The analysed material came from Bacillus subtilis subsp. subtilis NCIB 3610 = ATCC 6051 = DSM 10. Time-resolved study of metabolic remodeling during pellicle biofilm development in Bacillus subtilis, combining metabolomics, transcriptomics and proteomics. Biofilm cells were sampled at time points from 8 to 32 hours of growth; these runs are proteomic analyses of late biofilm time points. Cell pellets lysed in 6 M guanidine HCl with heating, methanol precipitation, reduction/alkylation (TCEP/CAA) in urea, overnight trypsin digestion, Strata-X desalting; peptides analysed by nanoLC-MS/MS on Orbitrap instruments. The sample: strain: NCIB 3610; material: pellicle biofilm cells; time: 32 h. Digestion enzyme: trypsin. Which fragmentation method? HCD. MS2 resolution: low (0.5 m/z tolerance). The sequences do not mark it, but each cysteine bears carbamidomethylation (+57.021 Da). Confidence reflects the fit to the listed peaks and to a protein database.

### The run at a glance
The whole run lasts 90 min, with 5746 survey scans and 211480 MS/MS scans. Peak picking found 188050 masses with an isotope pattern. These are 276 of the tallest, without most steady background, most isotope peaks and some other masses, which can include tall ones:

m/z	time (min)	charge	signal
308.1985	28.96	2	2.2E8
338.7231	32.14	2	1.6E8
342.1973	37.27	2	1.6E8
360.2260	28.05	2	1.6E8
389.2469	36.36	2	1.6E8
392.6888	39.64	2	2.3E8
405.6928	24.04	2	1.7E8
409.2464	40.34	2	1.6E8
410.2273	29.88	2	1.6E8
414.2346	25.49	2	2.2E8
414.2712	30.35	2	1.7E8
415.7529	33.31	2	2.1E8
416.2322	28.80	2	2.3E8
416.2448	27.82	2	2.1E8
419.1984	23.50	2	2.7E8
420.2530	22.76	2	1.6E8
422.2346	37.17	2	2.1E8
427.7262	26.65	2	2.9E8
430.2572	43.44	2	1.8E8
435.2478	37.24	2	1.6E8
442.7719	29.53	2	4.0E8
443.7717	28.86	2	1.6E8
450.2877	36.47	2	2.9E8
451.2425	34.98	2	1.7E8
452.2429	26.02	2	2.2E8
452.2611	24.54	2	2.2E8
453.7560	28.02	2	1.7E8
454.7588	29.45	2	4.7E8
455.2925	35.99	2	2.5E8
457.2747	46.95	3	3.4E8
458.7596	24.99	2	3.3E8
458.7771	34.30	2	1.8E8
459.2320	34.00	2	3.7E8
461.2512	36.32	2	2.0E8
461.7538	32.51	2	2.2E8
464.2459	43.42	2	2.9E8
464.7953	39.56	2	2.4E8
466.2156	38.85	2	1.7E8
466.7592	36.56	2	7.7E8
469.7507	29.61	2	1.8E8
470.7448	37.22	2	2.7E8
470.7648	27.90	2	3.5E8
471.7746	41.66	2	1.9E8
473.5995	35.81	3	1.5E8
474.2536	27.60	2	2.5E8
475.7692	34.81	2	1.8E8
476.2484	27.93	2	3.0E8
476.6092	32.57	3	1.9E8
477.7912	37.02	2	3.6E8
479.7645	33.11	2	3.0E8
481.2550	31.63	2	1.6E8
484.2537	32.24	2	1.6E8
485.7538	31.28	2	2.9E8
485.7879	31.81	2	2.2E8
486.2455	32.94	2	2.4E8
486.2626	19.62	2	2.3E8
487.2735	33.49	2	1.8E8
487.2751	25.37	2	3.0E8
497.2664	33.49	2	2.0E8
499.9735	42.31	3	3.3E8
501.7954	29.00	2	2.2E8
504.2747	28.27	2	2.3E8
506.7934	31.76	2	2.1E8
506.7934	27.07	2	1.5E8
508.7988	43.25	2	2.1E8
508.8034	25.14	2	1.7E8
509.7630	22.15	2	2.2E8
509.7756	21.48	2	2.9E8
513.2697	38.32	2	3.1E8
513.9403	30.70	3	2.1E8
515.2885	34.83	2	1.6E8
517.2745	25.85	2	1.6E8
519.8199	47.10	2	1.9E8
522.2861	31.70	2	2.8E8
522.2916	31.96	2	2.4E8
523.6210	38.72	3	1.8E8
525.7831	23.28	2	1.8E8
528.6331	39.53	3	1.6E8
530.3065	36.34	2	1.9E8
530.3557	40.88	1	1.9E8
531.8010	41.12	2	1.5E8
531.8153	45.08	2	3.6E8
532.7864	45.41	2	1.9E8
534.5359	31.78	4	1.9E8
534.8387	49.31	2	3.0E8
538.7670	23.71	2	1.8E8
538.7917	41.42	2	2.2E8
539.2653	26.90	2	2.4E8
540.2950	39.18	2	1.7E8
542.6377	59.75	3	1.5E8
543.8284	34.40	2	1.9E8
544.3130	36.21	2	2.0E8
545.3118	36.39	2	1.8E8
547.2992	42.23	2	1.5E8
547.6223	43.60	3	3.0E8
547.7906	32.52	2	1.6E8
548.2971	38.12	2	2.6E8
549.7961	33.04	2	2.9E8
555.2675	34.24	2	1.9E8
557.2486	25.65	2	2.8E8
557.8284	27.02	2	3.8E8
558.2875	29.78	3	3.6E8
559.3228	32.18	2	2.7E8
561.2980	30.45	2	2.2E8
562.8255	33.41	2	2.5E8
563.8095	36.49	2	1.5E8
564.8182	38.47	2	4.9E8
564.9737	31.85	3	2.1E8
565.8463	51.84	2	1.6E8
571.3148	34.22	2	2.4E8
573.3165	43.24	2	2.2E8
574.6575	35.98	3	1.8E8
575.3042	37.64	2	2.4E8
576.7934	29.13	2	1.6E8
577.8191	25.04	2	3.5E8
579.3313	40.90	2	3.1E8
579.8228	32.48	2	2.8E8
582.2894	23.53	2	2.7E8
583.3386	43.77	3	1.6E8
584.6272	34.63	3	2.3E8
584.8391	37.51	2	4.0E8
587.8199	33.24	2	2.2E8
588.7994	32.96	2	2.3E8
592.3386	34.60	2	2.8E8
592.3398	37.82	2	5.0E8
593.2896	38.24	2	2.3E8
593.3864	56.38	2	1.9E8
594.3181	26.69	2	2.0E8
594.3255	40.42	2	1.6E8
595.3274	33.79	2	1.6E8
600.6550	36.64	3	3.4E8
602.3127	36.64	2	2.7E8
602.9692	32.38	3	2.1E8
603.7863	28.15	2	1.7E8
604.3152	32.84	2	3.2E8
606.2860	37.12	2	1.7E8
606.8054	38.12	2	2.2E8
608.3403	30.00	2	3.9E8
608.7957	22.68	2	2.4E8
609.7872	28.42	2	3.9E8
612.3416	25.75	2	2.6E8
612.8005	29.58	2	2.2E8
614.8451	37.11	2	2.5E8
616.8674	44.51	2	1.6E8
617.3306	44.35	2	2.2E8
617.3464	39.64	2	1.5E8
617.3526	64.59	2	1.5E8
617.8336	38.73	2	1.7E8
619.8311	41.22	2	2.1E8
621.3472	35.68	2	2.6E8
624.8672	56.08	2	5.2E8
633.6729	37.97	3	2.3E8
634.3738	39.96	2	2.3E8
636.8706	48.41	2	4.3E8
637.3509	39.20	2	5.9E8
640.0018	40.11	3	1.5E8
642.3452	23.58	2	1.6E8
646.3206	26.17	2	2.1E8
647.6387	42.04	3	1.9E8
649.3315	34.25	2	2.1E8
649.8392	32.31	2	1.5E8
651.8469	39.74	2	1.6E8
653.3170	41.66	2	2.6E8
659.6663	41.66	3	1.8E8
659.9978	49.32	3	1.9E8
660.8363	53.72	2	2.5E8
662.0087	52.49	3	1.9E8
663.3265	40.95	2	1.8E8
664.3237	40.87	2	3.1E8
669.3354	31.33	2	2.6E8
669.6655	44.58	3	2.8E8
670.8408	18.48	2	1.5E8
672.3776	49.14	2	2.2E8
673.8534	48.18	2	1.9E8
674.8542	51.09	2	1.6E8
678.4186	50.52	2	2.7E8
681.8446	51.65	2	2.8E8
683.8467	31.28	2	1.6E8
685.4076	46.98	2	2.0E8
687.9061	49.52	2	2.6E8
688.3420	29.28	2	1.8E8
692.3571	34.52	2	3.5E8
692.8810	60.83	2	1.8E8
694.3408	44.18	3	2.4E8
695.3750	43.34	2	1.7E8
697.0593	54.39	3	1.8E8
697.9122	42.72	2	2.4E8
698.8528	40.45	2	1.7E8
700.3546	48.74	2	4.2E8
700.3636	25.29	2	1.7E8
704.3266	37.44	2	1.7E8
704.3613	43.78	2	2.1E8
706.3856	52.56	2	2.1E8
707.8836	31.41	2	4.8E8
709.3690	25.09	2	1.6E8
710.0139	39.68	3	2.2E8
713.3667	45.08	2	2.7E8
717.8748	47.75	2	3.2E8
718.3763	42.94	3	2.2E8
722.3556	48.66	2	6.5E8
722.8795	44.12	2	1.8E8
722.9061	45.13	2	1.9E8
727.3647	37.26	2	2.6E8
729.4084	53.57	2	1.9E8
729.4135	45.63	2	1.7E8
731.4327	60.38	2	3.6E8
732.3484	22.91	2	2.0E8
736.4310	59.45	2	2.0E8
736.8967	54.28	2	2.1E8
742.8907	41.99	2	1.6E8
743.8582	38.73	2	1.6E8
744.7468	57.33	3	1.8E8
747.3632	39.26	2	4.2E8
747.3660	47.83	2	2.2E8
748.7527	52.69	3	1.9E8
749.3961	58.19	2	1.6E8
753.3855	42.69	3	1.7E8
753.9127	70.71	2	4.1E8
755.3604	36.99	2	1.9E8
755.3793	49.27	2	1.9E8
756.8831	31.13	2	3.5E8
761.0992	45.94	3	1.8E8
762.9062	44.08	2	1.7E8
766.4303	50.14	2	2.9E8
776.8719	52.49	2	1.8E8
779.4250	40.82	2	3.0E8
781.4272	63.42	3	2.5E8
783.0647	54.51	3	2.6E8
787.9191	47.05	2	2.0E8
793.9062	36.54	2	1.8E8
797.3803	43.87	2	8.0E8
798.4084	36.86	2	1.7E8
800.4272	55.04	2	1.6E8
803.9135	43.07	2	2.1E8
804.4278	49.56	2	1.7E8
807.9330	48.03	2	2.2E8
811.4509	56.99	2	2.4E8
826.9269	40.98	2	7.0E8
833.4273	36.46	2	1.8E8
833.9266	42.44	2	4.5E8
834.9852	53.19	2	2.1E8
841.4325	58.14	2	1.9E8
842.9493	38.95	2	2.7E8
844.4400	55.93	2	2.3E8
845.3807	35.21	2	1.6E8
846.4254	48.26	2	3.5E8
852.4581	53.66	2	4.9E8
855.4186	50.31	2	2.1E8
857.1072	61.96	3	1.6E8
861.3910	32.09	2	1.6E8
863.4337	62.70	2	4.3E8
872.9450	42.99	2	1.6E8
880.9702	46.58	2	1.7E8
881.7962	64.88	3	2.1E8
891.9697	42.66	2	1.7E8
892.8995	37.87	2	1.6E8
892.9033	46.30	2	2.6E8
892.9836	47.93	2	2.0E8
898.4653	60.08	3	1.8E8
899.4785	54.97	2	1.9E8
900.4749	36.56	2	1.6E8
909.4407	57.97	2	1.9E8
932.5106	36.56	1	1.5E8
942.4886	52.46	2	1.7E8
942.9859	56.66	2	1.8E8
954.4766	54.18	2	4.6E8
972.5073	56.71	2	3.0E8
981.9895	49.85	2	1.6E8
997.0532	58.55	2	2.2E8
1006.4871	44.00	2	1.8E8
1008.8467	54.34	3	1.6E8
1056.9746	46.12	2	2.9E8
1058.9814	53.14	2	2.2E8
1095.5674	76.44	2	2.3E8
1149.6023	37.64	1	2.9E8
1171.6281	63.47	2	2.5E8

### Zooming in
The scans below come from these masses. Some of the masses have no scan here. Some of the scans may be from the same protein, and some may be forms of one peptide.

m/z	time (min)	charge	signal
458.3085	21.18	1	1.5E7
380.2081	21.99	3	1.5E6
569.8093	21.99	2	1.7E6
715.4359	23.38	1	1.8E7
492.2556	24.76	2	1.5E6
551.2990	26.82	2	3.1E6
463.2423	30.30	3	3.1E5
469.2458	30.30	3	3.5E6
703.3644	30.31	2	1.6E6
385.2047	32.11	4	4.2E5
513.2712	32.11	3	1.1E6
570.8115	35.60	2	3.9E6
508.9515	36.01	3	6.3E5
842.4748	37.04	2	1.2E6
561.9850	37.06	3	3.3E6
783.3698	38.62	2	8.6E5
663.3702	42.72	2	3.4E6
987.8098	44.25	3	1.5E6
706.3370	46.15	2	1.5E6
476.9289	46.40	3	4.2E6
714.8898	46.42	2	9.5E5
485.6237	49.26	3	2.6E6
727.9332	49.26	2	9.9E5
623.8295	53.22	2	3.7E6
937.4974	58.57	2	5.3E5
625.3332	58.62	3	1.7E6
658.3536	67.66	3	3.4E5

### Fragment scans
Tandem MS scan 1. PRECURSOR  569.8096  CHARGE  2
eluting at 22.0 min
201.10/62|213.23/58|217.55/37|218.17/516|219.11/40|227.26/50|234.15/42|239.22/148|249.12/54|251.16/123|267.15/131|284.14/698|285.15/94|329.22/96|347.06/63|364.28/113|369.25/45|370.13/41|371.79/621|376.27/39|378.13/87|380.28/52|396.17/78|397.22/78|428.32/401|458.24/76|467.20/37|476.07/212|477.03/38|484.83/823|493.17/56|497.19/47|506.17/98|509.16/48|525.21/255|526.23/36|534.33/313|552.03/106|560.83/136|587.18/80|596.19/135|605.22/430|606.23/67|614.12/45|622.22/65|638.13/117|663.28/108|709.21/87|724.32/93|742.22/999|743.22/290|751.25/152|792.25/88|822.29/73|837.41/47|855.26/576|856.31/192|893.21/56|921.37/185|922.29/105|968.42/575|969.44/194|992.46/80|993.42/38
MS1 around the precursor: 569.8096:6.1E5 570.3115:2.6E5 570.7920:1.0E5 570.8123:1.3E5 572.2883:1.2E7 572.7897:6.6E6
Interpretation: AVLLHEEEAK
P(correct): 99%
Protein: Plipastatin synthase subunit D (ppsD, P94459)
Fragment assignments:
742.22: y6
484.83: y8 2+
284.14: b3
371.79: y6 2+
855.26: y7
968.42: y8
218.17: y2
605.22: y5
428.32: y7 2+
534.33: b5 or y9 2+
743.22: y6 iso1
525.21: y9-H2O 2+
476.07: y4
969.44: y8 iso1
856.31: y7 iso1
921.37: b8
560.83: parent-H2O 2+
663.28: b6
922.29: b8 iso1
724.32: y6-H2O
792.25: b7
992.46: b9
587.18: y5-H2O
397.22: b4
606.23: y5 iso1
347.06: y3
201.10: y2-NH3
837.41: y7-H2O
369.25: a4
477.03: y4 iso1
993.42: b9 iso1

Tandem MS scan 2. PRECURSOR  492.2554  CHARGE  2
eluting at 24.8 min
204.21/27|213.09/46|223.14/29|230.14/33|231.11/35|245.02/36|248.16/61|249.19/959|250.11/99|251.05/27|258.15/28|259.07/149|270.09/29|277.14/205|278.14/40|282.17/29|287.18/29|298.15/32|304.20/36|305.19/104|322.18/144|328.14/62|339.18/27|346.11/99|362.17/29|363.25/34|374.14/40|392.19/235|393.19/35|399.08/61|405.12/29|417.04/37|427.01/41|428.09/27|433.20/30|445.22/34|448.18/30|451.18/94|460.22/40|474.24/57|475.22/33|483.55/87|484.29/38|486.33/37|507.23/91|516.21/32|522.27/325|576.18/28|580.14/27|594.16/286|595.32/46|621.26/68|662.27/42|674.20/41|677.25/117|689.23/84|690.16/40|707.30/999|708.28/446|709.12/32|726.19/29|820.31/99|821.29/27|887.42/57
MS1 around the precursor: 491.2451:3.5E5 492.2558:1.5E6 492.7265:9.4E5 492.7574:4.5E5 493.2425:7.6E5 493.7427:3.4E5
Interpretation: YILSDSGTK
P(correct): 99%
Protein: Plipastatin synthase subunit D (ppsD, P94459)
Fragment assignments:
707.30: y7
249.19: a2
708.28: y7 iso1
594.16: y6
392.19: y4
277.14: b2
259.07: b2-H2O
305.19: y3
820.31: y8 or b8-NH3
507.23: y5
483.55: parent-H2O 2+
248.16: y2
595.32: y6 iso1
374.14: y4-H2O
231.11: y2-NH3
393.19: y4 iso1
230.14: y2-H2O
287.18: y3-H2O
362.17: a3
576.18: y6-H2O

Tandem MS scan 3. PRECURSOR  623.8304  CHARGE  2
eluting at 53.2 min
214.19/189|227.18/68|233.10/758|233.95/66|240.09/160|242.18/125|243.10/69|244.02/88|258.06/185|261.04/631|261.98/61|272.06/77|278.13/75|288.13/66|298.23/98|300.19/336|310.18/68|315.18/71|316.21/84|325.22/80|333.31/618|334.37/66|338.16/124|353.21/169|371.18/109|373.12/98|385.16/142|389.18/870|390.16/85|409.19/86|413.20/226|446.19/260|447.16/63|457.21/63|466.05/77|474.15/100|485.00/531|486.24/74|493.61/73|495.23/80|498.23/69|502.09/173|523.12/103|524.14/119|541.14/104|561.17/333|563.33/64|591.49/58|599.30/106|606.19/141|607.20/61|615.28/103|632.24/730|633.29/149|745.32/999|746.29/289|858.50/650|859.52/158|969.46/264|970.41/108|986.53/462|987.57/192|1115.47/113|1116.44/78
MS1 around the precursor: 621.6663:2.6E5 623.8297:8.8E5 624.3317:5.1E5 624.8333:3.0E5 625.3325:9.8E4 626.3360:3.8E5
Interpretation: MEQILADIWK
P(correct): 99%
Protein: Plipastatin synthase subunit D (ppsD, P94459)
Fragment assignments:
745.32: y6
389.18: b3
233.10: a2
632.24: y5
858.50: y7
261.04: b2
333.31: y2
986.53: y8
561.17: y4
746.29: y6 iso1
969.46: y8-NH3
446.19: y3
987.57: y8 iso1
502.09: b4
859.52: y7 iso1
633.29: y5 iso1
1115.47: y9
371.18: b3-H2O
970.41: y8-NH3 iso1
474.15: a4
373.12: y6 2+
244.02: b2-NH3
390.16: b3 iso1
1116.44: y9 iso1
315.18: y2-H2O
447.16: y3 iso1

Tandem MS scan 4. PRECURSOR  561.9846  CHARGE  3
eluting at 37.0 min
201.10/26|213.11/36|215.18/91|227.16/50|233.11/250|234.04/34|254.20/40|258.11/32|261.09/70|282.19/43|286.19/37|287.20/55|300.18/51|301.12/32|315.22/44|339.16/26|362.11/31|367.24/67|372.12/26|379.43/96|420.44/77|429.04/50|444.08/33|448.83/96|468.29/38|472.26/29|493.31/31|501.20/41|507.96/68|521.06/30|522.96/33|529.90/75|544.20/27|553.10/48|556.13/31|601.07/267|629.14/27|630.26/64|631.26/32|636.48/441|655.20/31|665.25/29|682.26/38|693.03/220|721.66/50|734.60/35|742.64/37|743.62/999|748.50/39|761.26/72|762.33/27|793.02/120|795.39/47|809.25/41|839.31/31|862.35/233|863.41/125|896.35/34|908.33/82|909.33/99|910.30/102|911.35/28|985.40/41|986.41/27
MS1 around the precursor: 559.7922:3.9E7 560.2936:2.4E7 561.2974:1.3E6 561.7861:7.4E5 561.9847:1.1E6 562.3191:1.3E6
Interpretation: VVTLAGEAADRELIAR
P(correct): 99%
Protein: Plipastatin synthase subunit D (ppsD, P94459)
Fragment assignments:
743.62: y14 2+
636.48: y12 2+
601.07: y11 2+
693.03: y13 2+
793.02: y15 2+
909.33: b10-H2O
379.43: y6 2+
507.96: y9 2+
300.18: b3
282.19: b3-H2O

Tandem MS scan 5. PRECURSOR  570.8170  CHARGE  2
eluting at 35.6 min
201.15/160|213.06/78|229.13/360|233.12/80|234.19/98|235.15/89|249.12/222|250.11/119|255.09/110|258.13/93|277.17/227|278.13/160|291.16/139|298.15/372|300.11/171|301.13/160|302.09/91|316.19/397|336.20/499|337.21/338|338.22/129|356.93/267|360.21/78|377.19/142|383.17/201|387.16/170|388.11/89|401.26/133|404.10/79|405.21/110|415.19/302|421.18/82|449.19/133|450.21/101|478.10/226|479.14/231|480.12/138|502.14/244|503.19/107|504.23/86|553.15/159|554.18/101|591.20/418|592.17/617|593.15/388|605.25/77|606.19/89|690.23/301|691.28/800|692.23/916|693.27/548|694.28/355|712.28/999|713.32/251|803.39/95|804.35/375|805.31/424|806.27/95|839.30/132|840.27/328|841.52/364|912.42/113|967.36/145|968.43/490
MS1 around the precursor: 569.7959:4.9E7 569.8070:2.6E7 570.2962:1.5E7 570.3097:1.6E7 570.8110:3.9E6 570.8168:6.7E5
Interpretation: LDSLPLSPNGK
P(correct): 99%
Protein: Plipastatin synthase subunit D (ppsD, P94459)
Fragment assignments:
712.28: y7
316.19: b3
298.15: b3-H2O
229.13: b2
415.19: y4
356.93: y7 2+
713.32: y7 iso1
502.14: y5
300.11: y3-H2O
201.15: a2
401.26: a4
912.42: y9
503.19: y5 iso1
404.10: y8-H2O 2+

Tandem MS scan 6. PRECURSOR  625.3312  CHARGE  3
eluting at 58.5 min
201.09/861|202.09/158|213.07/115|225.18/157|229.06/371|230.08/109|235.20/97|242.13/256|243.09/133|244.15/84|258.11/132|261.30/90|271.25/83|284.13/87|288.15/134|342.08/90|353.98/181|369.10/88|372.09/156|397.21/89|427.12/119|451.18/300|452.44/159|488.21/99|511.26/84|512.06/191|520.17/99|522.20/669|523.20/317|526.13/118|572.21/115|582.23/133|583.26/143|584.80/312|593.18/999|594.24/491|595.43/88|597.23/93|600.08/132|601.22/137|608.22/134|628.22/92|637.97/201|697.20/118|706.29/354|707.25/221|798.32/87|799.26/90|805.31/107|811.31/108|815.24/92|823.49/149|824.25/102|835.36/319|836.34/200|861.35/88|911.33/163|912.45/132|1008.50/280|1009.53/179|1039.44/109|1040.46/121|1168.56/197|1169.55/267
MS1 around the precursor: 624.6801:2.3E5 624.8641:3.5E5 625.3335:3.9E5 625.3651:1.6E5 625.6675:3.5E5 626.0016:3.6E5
Interpretation: DLFSHPTIQELAAYIR
P(correct): 99%
Protein: Plipastatin synthase subunit D (ppsD, P94459)
Fragment assignments:
593.18: y5
201.09: a2
522.20: y4
594.24: y5 iso1
229.06: b2
706.29: y6
835.36: y7
523.20: y4 iso1
584.80: b10 2+
451.18: y3
637.97: y11 2+
836.34: y7 iso1
1168.56: b10
911.33: b8
823.49: y14 2+
288.15: y2
697.20: b6
572.21: a5
1039.44: b9
520.17: b9 2+
798.32: b7
511.26: b9-H2O 2+

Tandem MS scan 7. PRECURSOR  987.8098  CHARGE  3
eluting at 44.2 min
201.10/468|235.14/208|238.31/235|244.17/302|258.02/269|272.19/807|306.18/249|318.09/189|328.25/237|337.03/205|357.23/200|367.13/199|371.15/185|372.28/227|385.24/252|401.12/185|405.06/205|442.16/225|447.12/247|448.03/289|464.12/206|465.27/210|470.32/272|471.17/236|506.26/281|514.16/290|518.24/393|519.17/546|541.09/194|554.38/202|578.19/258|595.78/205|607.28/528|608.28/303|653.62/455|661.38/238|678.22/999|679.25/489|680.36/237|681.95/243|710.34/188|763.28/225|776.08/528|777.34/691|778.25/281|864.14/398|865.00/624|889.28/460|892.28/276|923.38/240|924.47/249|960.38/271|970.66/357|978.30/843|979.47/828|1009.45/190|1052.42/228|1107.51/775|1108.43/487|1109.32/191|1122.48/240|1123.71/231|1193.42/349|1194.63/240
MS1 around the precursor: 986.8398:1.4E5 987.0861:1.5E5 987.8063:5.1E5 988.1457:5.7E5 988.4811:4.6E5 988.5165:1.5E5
Interpretation: SLAICPHTELANEYGPTENSVATTVMR
P(correct): 99%
Protein: Plipastatin synthase subunit D (ppsD, P94459)
Fragment assignments:
678.22: y6
978.30: y9
272.19: b3
1107.51: y10
777.34: y7
607.28: y5
679.25: y6 iso1
1108.43: y10 iso1
201.10: b2
864.14: y8
1193.42: b11
244.17: a3
506.26: y4
778.25: y7 iso1
960.38: y9-H2O
385.24: b4
306.18: y2
681.95: y13 2+
1122.48: b10
763.28: y14 2+
405.06: y3
554.38: y10 2+
357.23: a4
367.13: b4-H2O
1009.45: b9

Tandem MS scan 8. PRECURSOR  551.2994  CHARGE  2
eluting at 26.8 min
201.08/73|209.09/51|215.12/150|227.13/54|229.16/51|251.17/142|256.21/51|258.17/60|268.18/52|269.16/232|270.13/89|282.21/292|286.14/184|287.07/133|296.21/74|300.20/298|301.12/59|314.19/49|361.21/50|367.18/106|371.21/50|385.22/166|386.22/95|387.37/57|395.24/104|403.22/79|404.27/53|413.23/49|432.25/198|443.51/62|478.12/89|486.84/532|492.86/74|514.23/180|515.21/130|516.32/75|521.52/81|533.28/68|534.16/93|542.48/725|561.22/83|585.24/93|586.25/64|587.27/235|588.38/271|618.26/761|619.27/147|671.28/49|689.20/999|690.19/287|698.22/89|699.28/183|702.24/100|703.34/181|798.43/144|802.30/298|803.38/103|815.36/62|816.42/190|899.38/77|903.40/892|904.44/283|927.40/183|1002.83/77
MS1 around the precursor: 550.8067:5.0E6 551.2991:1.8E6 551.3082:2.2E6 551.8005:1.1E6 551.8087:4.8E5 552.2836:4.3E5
Interpretation: VVTLAGEAADR
P(correct): 99%
Protein: Plipastatin synthase subunit D (ppsD, P94459)
Fragment assignments:
689.20: y7
903.40: y9
618.26: y6
542.48: parent-H2O 2+
300.20: b3
802.30: y8
282.21: b3-H2O
690.19: y7 iso1
904.44: y9 iso1
432.25: y4
927.40: b10
385.22: a4
619.27: y6 iso1
395.24: b4-H2O
803.38: y8 iso1
561.22: y5
899.38: a10
361.21: y3
413.23: b4
671.28: y7-H2O

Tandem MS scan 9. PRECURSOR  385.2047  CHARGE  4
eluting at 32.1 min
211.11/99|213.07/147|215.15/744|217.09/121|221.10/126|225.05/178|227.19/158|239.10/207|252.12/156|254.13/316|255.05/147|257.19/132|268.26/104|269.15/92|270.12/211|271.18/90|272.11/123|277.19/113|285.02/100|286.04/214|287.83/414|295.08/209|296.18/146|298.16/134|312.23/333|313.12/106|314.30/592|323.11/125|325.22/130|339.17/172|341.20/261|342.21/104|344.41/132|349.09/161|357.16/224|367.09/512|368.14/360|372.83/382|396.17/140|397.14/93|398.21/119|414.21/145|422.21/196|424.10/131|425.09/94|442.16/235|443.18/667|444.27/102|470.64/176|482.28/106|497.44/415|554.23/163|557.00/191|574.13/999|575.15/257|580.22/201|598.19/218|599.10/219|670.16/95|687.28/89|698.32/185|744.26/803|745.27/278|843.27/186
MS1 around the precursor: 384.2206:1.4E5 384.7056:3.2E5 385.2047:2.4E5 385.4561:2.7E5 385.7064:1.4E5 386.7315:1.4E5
Interpretation: GVKPDTPVGIMMHR
P(correct): 99%
Protein: Plipastatin synthase subunit D (ppsD, P94459)
Fragment assignments:
574.13: y4
744.26: y6
443.18: y3
314.30: y8 3+
497.44: b5
287.83: y4 2+
372.83: y6 2+
312.23: y2
745.27: y6 iso1
575.15: y4 iso1
598.19: b6
580.22: b6-H2O
422.21: y7 2+
843.27: y7
470.64: y8 2+
257.19: a3
444.27: y3 iso1
285.02: b3
687.28: y5

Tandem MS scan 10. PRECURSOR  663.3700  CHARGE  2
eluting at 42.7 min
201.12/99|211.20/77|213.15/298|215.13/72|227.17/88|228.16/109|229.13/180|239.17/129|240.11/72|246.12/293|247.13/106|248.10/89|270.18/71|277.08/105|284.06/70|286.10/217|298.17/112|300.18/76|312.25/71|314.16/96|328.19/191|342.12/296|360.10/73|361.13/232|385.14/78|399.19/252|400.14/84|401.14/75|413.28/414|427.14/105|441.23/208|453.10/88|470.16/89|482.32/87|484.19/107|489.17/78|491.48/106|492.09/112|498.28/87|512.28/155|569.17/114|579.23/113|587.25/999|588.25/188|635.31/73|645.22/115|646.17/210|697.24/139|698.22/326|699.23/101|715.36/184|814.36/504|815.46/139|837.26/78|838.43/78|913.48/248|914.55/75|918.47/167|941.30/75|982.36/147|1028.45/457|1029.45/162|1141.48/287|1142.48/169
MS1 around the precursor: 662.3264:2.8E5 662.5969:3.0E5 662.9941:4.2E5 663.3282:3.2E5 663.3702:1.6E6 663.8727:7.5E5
Interpretation: ALLDVVQPEDVK
P(correct): 99%
Protein: Plipastatin synthase subunit D (ppsD, P94459)
Fragment assignments:
587.25: y5
814.36: y7
1028.45: y9
413.28: b4
246.12: y2
1141.48: y10
913.48: y8
361.13: y3
588.25: y5 iso1
715.36: y6
229.13: y2-NH3
1142.48: y10 iso1
1029.45: y9 iso1
512.28: b5
815.46: y7 iso1
298.17: b3
228.16: y2-H2O
484.19: a5
385.14: a4
914.55: y8 iso1
270.18: a3

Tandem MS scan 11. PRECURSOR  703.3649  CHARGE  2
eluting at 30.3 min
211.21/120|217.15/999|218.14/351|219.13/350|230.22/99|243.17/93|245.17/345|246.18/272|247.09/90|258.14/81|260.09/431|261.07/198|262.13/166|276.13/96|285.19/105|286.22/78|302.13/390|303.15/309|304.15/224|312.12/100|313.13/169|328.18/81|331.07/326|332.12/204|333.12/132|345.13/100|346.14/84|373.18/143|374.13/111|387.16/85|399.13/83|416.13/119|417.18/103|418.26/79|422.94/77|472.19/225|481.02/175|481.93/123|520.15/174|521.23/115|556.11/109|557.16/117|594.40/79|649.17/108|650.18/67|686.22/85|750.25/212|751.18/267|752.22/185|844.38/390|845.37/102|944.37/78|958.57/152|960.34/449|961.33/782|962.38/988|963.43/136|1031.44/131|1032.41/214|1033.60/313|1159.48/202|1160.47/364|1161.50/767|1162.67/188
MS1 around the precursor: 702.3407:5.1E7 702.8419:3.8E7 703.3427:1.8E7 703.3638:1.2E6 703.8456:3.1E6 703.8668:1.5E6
Interpretation: AFTQNPFKPEAR
P(correct): 90%
Protein: Plipastatin synthase subunit D (ppsD, P94459)
Fragment assignments:
302.13: b3-H2O
844.38: y7
1160.47: b10
472.19: y4
958.57: y8
1031.44: b9
845.37: y7 iso1
594.40: y10 2+
422.94: y7 2+

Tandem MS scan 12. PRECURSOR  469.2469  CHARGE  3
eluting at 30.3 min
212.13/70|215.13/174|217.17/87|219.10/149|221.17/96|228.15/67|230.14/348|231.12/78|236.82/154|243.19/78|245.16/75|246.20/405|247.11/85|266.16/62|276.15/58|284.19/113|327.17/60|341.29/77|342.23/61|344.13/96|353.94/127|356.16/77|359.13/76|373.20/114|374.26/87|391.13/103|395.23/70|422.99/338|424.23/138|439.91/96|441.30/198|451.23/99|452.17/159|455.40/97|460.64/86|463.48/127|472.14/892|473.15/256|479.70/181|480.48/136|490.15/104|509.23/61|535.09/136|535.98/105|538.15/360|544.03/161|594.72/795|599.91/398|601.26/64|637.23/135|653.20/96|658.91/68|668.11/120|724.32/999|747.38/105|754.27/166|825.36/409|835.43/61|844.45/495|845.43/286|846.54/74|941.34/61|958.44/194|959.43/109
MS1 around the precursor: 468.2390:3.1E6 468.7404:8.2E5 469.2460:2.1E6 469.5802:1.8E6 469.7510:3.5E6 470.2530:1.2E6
Same neutral mass as scan 11, in a different charge state and at about the same time. The peaks in common include that scan's y4, y7, y7 2+, y8 and y10 2+.
Interpretation: AFTQNPFKPEAR
P(correct): 99%
Protein: Plipastatin synthase subunit D (ppsD, P94459)
Fragment assignments:
472.14: y4
594.72: y10 2+
844.45: y7
246.20: y2
422.99: y7 2+
845.43: y7 iso1
473.15: y4 iso1
958.44: y8
479.70: y8 2+
544.03: y9 2+
236.82: y4 2+
219.10: b2
463.48: parent-H2O 3+
668.11: y11 2+
959.43: y8 iso1
747.38: y6
658.91: y11-H2O 2+
228.15: y2-H2O

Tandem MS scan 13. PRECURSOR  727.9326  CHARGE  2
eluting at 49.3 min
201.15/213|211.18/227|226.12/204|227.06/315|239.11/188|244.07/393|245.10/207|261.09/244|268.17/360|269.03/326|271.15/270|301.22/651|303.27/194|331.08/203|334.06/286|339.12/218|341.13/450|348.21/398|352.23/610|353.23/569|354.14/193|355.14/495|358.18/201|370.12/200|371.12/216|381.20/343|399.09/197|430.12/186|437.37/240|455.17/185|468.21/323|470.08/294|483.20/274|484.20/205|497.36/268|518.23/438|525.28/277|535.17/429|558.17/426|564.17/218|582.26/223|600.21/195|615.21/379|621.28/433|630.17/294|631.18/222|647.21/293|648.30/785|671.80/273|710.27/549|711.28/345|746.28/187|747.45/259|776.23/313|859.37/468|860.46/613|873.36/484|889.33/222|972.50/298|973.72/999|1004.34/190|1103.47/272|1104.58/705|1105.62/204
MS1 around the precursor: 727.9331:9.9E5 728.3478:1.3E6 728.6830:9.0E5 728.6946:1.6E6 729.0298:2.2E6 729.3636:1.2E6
Interpretation: ITHMIIVPVLYR
P(correct): 99%
Protein: Plipastatin synthase subunit D (ppsD, P94459)
Fragment assignments:
352.23: b3
859.37: y7
972.50: y8
647.21: y5
334.06: b3-H2O
483.20: b4
1103.47: y9
746.28: y6
455.17: a4

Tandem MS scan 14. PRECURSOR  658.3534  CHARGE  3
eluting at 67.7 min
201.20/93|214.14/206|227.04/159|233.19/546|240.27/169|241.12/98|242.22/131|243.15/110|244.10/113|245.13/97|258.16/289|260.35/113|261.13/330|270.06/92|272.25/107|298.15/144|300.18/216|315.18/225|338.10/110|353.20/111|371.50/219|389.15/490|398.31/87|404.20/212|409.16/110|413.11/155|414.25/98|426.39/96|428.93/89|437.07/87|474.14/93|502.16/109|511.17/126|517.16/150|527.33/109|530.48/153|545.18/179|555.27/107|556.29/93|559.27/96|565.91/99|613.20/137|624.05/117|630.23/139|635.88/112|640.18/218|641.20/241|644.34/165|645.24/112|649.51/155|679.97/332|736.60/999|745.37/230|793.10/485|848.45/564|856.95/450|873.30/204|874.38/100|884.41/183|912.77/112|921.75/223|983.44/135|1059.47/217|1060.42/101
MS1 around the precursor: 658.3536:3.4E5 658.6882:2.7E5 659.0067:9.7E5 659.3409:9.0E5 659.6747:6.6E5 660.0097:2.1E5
Compared with scan 3, this peptide measures about 726.39 Da heavier. Shared peaks include that scan's b2, b3 and b4. Shifted by that mass, divided by the ion's charge: that scan's y2 to 1059.47 (y9 here), y6 2+ to 736.60 (y13 2+ here).
Interpretation: MEQILADIWKEVLGAEK
P(correct): 99%
Protein: Plipastatin synthase subunit D (ppsD, P94459)
Fragment assignments:
736.60: y13 2+
233.19: a2
389.15: b3
793.10: y14 2+
856.95: y15 2+
679.97: y12 2+
261.13: b2
258.16: y2-H2O
745.37: y7
921.75: y16 2+
1059.47: y9
404.20: y4
644.34: y11 2+
530.48: y9 2+
517.16: y5
502.16: b4
1060.42: y9 iso1

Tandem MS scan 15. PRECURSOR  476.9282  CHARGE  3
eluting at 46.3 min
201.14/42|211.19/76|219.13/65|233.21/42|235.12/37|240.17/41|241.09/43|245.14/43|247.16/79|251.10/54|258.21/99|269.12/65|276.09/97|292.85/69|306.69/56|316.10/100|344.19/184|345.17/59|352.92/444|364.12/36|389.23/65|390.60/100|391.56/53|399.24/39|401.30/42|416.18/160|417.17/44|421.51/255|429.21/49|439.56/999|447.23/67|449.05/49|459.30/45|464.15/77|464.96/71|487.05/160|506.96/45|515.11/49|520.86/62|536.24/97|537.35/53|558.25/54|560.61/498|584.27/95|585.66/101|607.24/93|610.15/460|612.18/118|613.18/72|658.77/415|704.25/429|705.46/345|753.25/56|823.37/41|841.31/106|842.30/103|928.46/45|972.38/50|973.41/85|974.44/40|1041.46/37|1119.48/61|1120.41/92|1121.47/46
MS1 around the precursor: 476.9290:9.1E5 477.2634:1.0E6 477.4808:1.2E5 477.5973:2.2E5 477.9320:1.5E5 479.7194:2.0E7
Interpretation: LPVFMHPAFIEK
P(correct): 99%
Protein: Plipastatin synthase subunit D (ppsD, P94459)
Fragment assignments:
439.56: y11 3+
560.61: y9 2+
610.15: y10 2+
352.92: y6 2+
704.25: y6
658.77: y11 2+
421.51: y7 2+
344.19: y6-NH3 2+ or y6-H2O 2+
487.05: y8 2+
841.31: y7
276.09: y2
536.24: y4
607.24: y5
211.19: b2
447.23: b8 2+
389.23: y3
520.86: b9 2+
1119.48: y9
972.38: y8
429.21: a4
823.37: y7-H2O

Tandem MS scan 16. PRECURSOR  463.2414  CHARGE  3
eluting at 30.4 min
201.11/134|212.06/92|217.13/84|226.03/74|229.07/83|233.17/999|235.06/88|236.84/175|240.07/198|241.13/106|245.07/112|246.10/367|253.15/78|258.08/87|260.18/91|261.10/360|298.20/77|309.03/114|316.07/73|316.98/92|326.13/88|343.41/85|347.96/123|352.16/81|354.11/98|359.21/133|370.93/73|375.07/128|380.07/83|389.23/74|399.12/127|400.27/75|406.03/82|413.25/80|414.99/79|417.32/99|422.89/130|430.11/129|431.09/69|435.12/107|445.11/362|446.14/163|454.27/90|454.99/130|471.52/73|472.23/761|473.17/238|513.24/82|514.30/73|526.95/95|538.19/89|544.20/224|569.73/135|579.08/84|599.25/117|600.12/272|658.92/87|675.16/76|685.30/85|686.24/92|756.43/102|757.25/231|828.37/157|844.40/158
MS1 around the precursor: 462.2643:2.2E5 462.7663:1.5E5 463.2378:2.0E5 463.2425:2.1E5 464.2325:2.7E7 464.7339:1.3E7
Compared with scan 11, this peptide measures about 18.01 Da lighter. The peaks in common include that scan's y4, y7 and y7 2+.
Interpretation: AFT(-h2o)QNPFKPEAR
P(correct): 70%
Next best: anything else - 30%
Protein: Plipastatin synthase subunit D (ppsD, P94459), if the peptide is right
Fragment assignments:
472.23: y4
246.10: y2
473.17: y4 iso1
544.20: b5
844.40: y7
422.89: y7 2+
430.11: b4
375.07: y3
658.92: y11 2+
229.07: y2-NH3

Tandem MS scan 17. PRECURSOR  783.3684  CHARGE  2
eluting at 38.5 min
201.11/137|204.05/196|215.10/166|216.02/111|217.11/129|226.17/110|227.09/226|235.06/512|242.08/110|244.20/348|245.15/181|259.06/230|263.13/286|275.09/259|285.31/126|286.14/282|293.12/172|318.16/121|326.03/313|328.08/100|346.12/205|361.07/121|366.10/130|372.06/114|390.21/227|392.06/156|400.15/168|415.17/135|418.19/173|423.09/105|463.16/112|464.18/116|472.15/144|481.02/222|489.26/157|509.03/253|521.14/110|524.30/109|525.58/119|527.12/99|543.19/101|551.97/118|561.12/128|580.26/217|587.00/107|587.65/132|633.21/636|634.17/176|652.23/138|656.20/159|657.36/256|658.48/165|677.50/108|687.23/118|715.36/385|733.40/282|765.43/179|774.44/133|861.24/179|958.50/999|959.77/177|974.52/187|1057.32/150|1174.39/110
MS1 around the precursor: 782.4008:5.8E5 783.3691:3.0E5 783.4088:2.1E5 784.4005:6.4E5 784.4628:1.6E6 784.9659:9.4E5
Interpretation: AGGCYVPIDPEYPK
P(correct): 90%
Protein: Plipastatin synthase subunit D (ppsD, P94459)
Fragment assignments:
958.50: y8
633.21: y5
244.20: y2
509.03: b5
390.21: y3-NH3
227.09: y2-NH3
580.26: a6
346.12: b4
861.24: y7
634.17: y5 iso1
1057.32: y9
774.44: parent-H2O 2+
318.16: a4
687.23: b7-H2O
226.17: y2-H2O
328.08: b4-H2O

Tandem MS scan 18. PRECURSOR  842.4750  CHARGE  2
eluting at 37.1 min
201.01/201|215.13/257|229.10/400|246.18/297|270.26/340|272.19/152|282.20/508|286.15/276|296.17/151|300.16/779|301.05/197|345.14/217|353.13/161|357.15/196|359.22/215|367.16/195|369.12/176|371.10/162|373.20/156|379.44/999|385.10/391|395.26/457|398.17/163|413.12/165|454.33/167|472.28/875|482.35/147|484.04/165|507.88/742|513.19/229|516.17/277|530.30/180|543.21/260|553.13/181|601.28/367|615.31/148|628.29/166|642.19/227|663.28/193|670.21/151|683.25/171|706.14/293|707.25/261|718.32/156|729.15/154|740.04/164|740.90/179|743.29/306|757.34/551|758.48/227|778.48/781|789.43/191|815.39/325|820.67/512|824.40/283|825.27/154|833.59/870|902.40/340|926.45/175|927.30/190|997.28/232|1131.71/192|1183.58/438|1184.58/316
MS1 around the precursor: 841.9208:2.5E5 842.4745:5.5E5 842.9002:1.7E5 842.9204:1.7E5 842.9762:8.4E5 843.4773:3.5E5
Same neutral mass as scan 4, in a different charge state and at about the same time. Shared peaks include that scan's b3, y9 2+ and y14 2+.
Interpretation: VVTLAGEAADRELIAR
P(correct): 99%
Protein: Plipastatin synthase subunit D (ppsD, P94459)
Fragment assignments:
472.28: y4
833.59: parent-H2O 2+
300.16: b3
507.88: y9 2+
757.34: y6
282.20: b3-H2O
395.26: b4-H2O
601.28: y5
743.29: y14 2+
246.18: y2
513.19: a6
758.48: y6 iso1
359.22: y3
927.30: b10
926.45: y8-NH3
454.33: y4-H2O
413.12: b4
484.04: b5
272.19: a3
670.21: b7

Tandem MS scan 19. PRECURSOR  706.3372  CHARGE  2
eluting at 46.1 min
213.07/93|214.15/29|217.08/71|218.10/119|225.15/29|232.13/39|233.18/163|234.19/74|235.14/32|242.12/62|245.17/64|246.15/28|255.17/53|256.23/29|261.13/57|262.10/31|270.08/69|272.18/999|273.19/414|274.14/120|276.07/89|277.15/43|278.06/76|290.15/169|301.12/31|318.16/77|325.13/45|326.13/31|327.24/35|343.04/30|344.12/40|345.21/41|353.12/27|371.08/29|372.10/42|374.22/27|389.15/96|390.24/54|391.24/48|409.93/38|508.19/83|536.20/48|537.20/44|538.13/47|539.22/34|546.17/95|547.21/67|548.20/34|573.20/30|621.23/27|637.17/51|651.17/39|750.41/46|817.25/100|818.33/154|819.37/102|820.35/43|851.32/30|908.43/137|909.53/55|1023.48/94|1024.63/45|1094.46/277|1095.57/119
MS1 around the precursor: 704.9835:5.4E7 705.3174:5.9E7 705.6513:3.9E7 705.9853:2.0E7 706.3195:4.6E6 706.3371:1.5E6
Interpretation: WMADGTLEYLGR
P(correct): 50%
Next best: WMADGTIEYLGR - 50%
I/L variants: identical fragment masses.
Protein: Plipastatin synthase subunit D (ppsD, P94459)
Fragment assignments, assuming the first:
1094.46: y10
290.15: a2
908.43: y8
1095.57: y10 iso1
389.15: b3
1023.48: y9
508.19: y4
318.16: b2
909.53: y8 iso1
637.17: y5
750.41: y6
1024.63: y9 iso1
345.21: y3
232.13: y2
327.24: y3-H2O
371.08: b3-H2O

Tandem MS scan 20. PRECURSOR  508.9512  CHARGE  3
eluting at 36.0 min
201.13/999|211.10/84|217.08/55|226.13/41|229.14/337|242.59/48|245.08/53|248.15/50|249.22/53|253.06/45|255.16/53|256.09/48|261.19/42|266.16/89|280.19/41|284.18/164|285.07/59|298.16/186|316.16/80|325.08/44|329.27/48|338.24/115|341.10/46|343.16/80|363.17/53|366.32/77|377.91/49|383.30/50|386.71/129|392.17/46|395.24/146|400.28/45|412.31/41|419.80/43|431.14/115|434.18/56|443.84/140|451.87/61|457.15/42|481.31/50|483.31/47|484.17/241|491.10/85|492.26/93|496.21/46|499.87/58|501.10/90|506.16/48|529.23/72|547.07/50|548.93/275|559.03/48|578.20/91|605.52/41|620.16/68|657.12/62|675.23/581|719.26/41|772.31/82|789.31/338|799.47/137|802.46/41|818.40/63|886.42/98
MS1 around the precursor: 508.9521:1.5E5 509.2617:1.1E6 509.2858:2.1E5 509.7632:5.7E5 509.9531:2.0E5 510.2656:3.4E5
Relative to scan 5, the neutral mass is about 384.21 Da heavier. The peaks in common include scan 5's b2 and b3. Shifted by that mass, divided by the ion's charge: scan 5's y4 to 799.47 (y7 here), y5 to 886.42 (y8 here), y7 2+ to 548.93 (y10 2+ here).
Interpretation: LDSLPLSPNGKLDR
P(correct): 99%
Protein: Plipastatin synthase subunit D (ppsD, P94459)
Fragment assignments:
201.13: a2
229.14: b2
548.93: y10 2+
298.16: b3-H2O
443.84: y8 2+
799.47: y7
886.42: y8
266.16: y4 2+
211.10: b2-H2O
316.16: b3
400.28: y7 2+
605.52: y11 2+

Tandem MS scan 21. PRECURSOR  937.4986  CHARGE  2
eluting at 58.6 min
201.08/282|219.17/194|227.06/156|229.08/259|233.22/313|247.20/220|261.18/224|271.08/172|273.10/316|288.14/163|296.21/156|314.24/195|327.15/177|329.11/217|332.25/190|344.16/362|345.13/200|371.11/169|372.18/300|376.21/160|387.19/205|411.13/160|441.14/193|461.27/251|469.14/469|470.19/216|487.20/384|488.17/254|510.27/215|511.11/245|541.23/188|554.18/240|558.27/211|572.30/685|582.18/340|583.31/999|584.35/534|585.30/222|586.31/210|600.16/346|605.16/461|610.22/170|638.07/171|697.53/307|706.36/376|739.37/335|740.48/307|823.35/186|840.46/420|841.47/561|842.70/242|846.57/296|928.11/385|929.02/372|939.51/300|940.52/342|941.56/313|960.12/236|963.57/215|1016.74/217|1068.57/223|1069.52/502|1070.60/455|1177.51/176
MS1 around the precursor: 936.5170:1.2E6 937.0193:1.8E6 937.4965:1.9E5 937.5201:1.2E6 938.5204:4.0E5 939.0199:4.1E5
The same neutral mass as scan 6, at another charge and at about the same time. The peaks in common include scan 6's b2, y2, y6, y11 2+ and y14 2+.
Interpretation: DLFSHPTIQELAAYIR
P(correct): 90%
Protein: Plipastatin synthase subunit D (ppsD, P94459)
Fragment assignments:
928.11: parent-H2O 2+
706.36: y6
600.16: b5
582.18: b5-H2O
697.53: b6 or y12-H2O 2+
201.08: a2
229.08: b2
963.57: y8
823.35: y14 2+
1177.51: y10
271.08: y2-NH3
638.07: y11 2+
288.14: y2
376.21: b3

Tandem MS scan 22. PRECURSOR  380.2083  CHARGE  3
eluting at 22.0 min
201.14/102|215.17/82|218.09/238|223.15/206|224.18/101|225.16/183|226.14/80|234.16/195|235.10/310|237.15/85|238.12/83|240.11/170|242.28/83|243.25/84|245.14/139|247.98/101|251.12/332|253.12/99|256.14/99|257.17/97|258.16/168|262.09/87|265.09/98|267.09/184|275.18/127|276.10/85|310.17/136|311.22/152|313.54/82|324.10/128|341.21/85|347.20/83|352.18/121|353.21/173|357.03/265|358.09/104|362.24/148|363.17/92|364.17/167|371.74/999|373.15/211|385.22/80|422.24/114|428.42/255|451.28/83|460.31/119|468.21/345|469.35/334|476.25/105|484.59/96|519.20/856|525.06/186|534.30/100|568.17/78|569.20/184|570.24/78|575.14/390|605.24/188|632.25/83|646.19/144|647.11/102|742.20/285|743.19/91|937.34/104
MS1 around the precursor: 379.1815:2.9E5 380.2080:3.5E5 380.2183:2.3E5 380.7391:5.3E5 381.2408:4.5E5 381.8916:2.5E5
Same neutral mass as scan 1, at another charge and at about the same time. Shared peaks include scan 1's y2, y3, y4, y5, y6, y6 2+ and y7 2+.
Interpretation: AVLLHEEEAK
P(correct): 99%
Protein: Plipastatin synthase subunit D (ppsD, P94459)
Fragment assignments:
371.74: y6 2+
742.20: y6
428.42: y7 2+
218.09: y2
605.24: y5
476.25: y4
534.30: b5 or y9 2+
256.14: a3
743.19: y6 iso1
347.20: y3

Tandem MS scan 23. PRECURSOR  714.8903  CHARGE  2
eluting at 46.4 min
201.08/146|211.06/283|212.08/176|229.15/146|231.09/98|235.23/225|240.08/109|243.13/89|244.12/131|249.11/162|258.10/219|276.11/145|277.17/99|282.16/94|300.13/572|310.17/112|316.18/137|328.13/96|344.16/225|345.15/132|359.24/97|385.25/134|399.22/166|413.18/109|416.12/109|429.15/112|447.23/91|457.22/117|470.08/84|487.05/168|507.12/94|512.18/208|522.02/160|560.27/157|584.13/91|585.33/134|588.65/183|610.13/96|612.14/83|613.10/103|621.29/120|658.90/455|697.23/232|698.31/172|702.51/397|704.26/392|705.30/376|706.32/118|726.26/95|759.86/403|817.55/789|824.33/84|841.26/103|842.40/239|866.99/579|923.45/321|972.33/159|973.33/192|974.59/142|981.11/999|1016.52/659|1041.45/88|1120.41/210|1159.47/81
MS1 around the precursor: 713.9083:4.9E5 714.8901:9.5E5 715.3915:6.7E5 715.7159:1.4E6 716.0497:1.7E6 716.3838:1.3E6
The same neutral mass as scan 15, at another charge and at about the same time. The peaks in common include that scan's b2, y2, y6, y7 and y8.
Interpretation: LPVFMHPAFIEK
P(correct): 99%
Protein: Plipastatin synthase subunit D (ppsD, P94459)
Fragment assignments:
704.26: y6
211.06: b2
258.10: y2-H2O
972.33: y8
560.27: a5 or y9 2+
276.11: y2
457.22: b4
429.15: a4
310.17: b3
841.26: y7
282.16: a3
824.33: y7-NH3

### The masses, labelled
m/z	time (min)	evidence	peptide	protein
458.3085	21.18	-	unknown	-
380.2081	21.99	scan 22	AVLLHEEEAK	ppsD
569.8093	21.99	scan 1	AVLLHEEEAK	ppsD
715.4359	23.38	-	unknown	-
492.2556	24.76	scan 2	YILSDSGTK	ppsD
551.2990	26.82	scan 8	VVTLAGEAADR	ppsD
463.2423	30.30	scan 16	AFT(-h2o)QNPFKPEAR (uncertain)	ppsD, if the peptide is right
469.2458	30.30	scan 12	AFTQNPFKPEAR	ppsD
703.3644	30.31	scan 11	AFTQNPFKPEAR	ppsD
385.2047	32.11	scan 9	GVKPDTPVGIMMHR	ppsD
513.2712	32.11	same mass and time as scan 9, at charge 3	GVKPDTPVGIMMHR	ppsD
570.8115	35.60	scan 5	LDSLPLSPNGK	ppsD
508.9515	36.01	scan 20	LDSLPLSPNGKLDR	ppsD
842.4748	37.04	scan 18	VVTLAGEAADRELIAR	ppsD
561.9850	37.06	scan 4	VVTLAGEAADRELIAR	ppsD
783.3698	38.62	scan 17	AGGCYVPIDPEYPK	ppsD
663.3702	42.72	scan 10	ALLDVVQPEDVK	ppsD
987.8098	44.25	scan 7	SLAICPHTELANEYGPTENSVATTVMR	ppsD
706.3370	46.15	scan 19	WMADGTLEYLGR (I or L uncertain)	ppsD
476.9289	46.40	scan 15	LPVFMHPAFIEK	ppsD
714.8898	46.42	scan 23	LPVFMHPAFIEK	ppsD
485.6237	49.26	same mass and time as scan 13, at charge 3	ITHMIIVPVLYR	ppsD
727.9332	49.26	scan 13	ITHMIIVPVLYR	ppsD
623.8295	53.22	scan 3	MEQILADIWK	ppsD
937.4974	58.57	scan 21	DLFSHPTIQELAAYIR	ppsD
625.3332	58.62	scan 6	DLFSHPTIQELAAYIR	ppsD
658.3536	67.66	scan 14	MEQILADIWKEVLGAEK	ppsD

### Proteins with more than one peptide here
- Scans 1, 2, 3, 4, 5, 6, 7, 8, 9, 10, 11, 12, 13, 14, 15, 17, 18, 19, 20, 21, 22 and 23: 17 peptides of Plipastatin synthase subunit D (ppsD, P94459). These scans cover residues 2579-2592, 2606-2619, 2624-2632, 2742-2751, 2765-2788, 2792-2834, 2892-2903, 2913-2924, 2991-3016, 3039-3055 and 3090-3105 of its 3603 residues. Scan 16 may belong here too.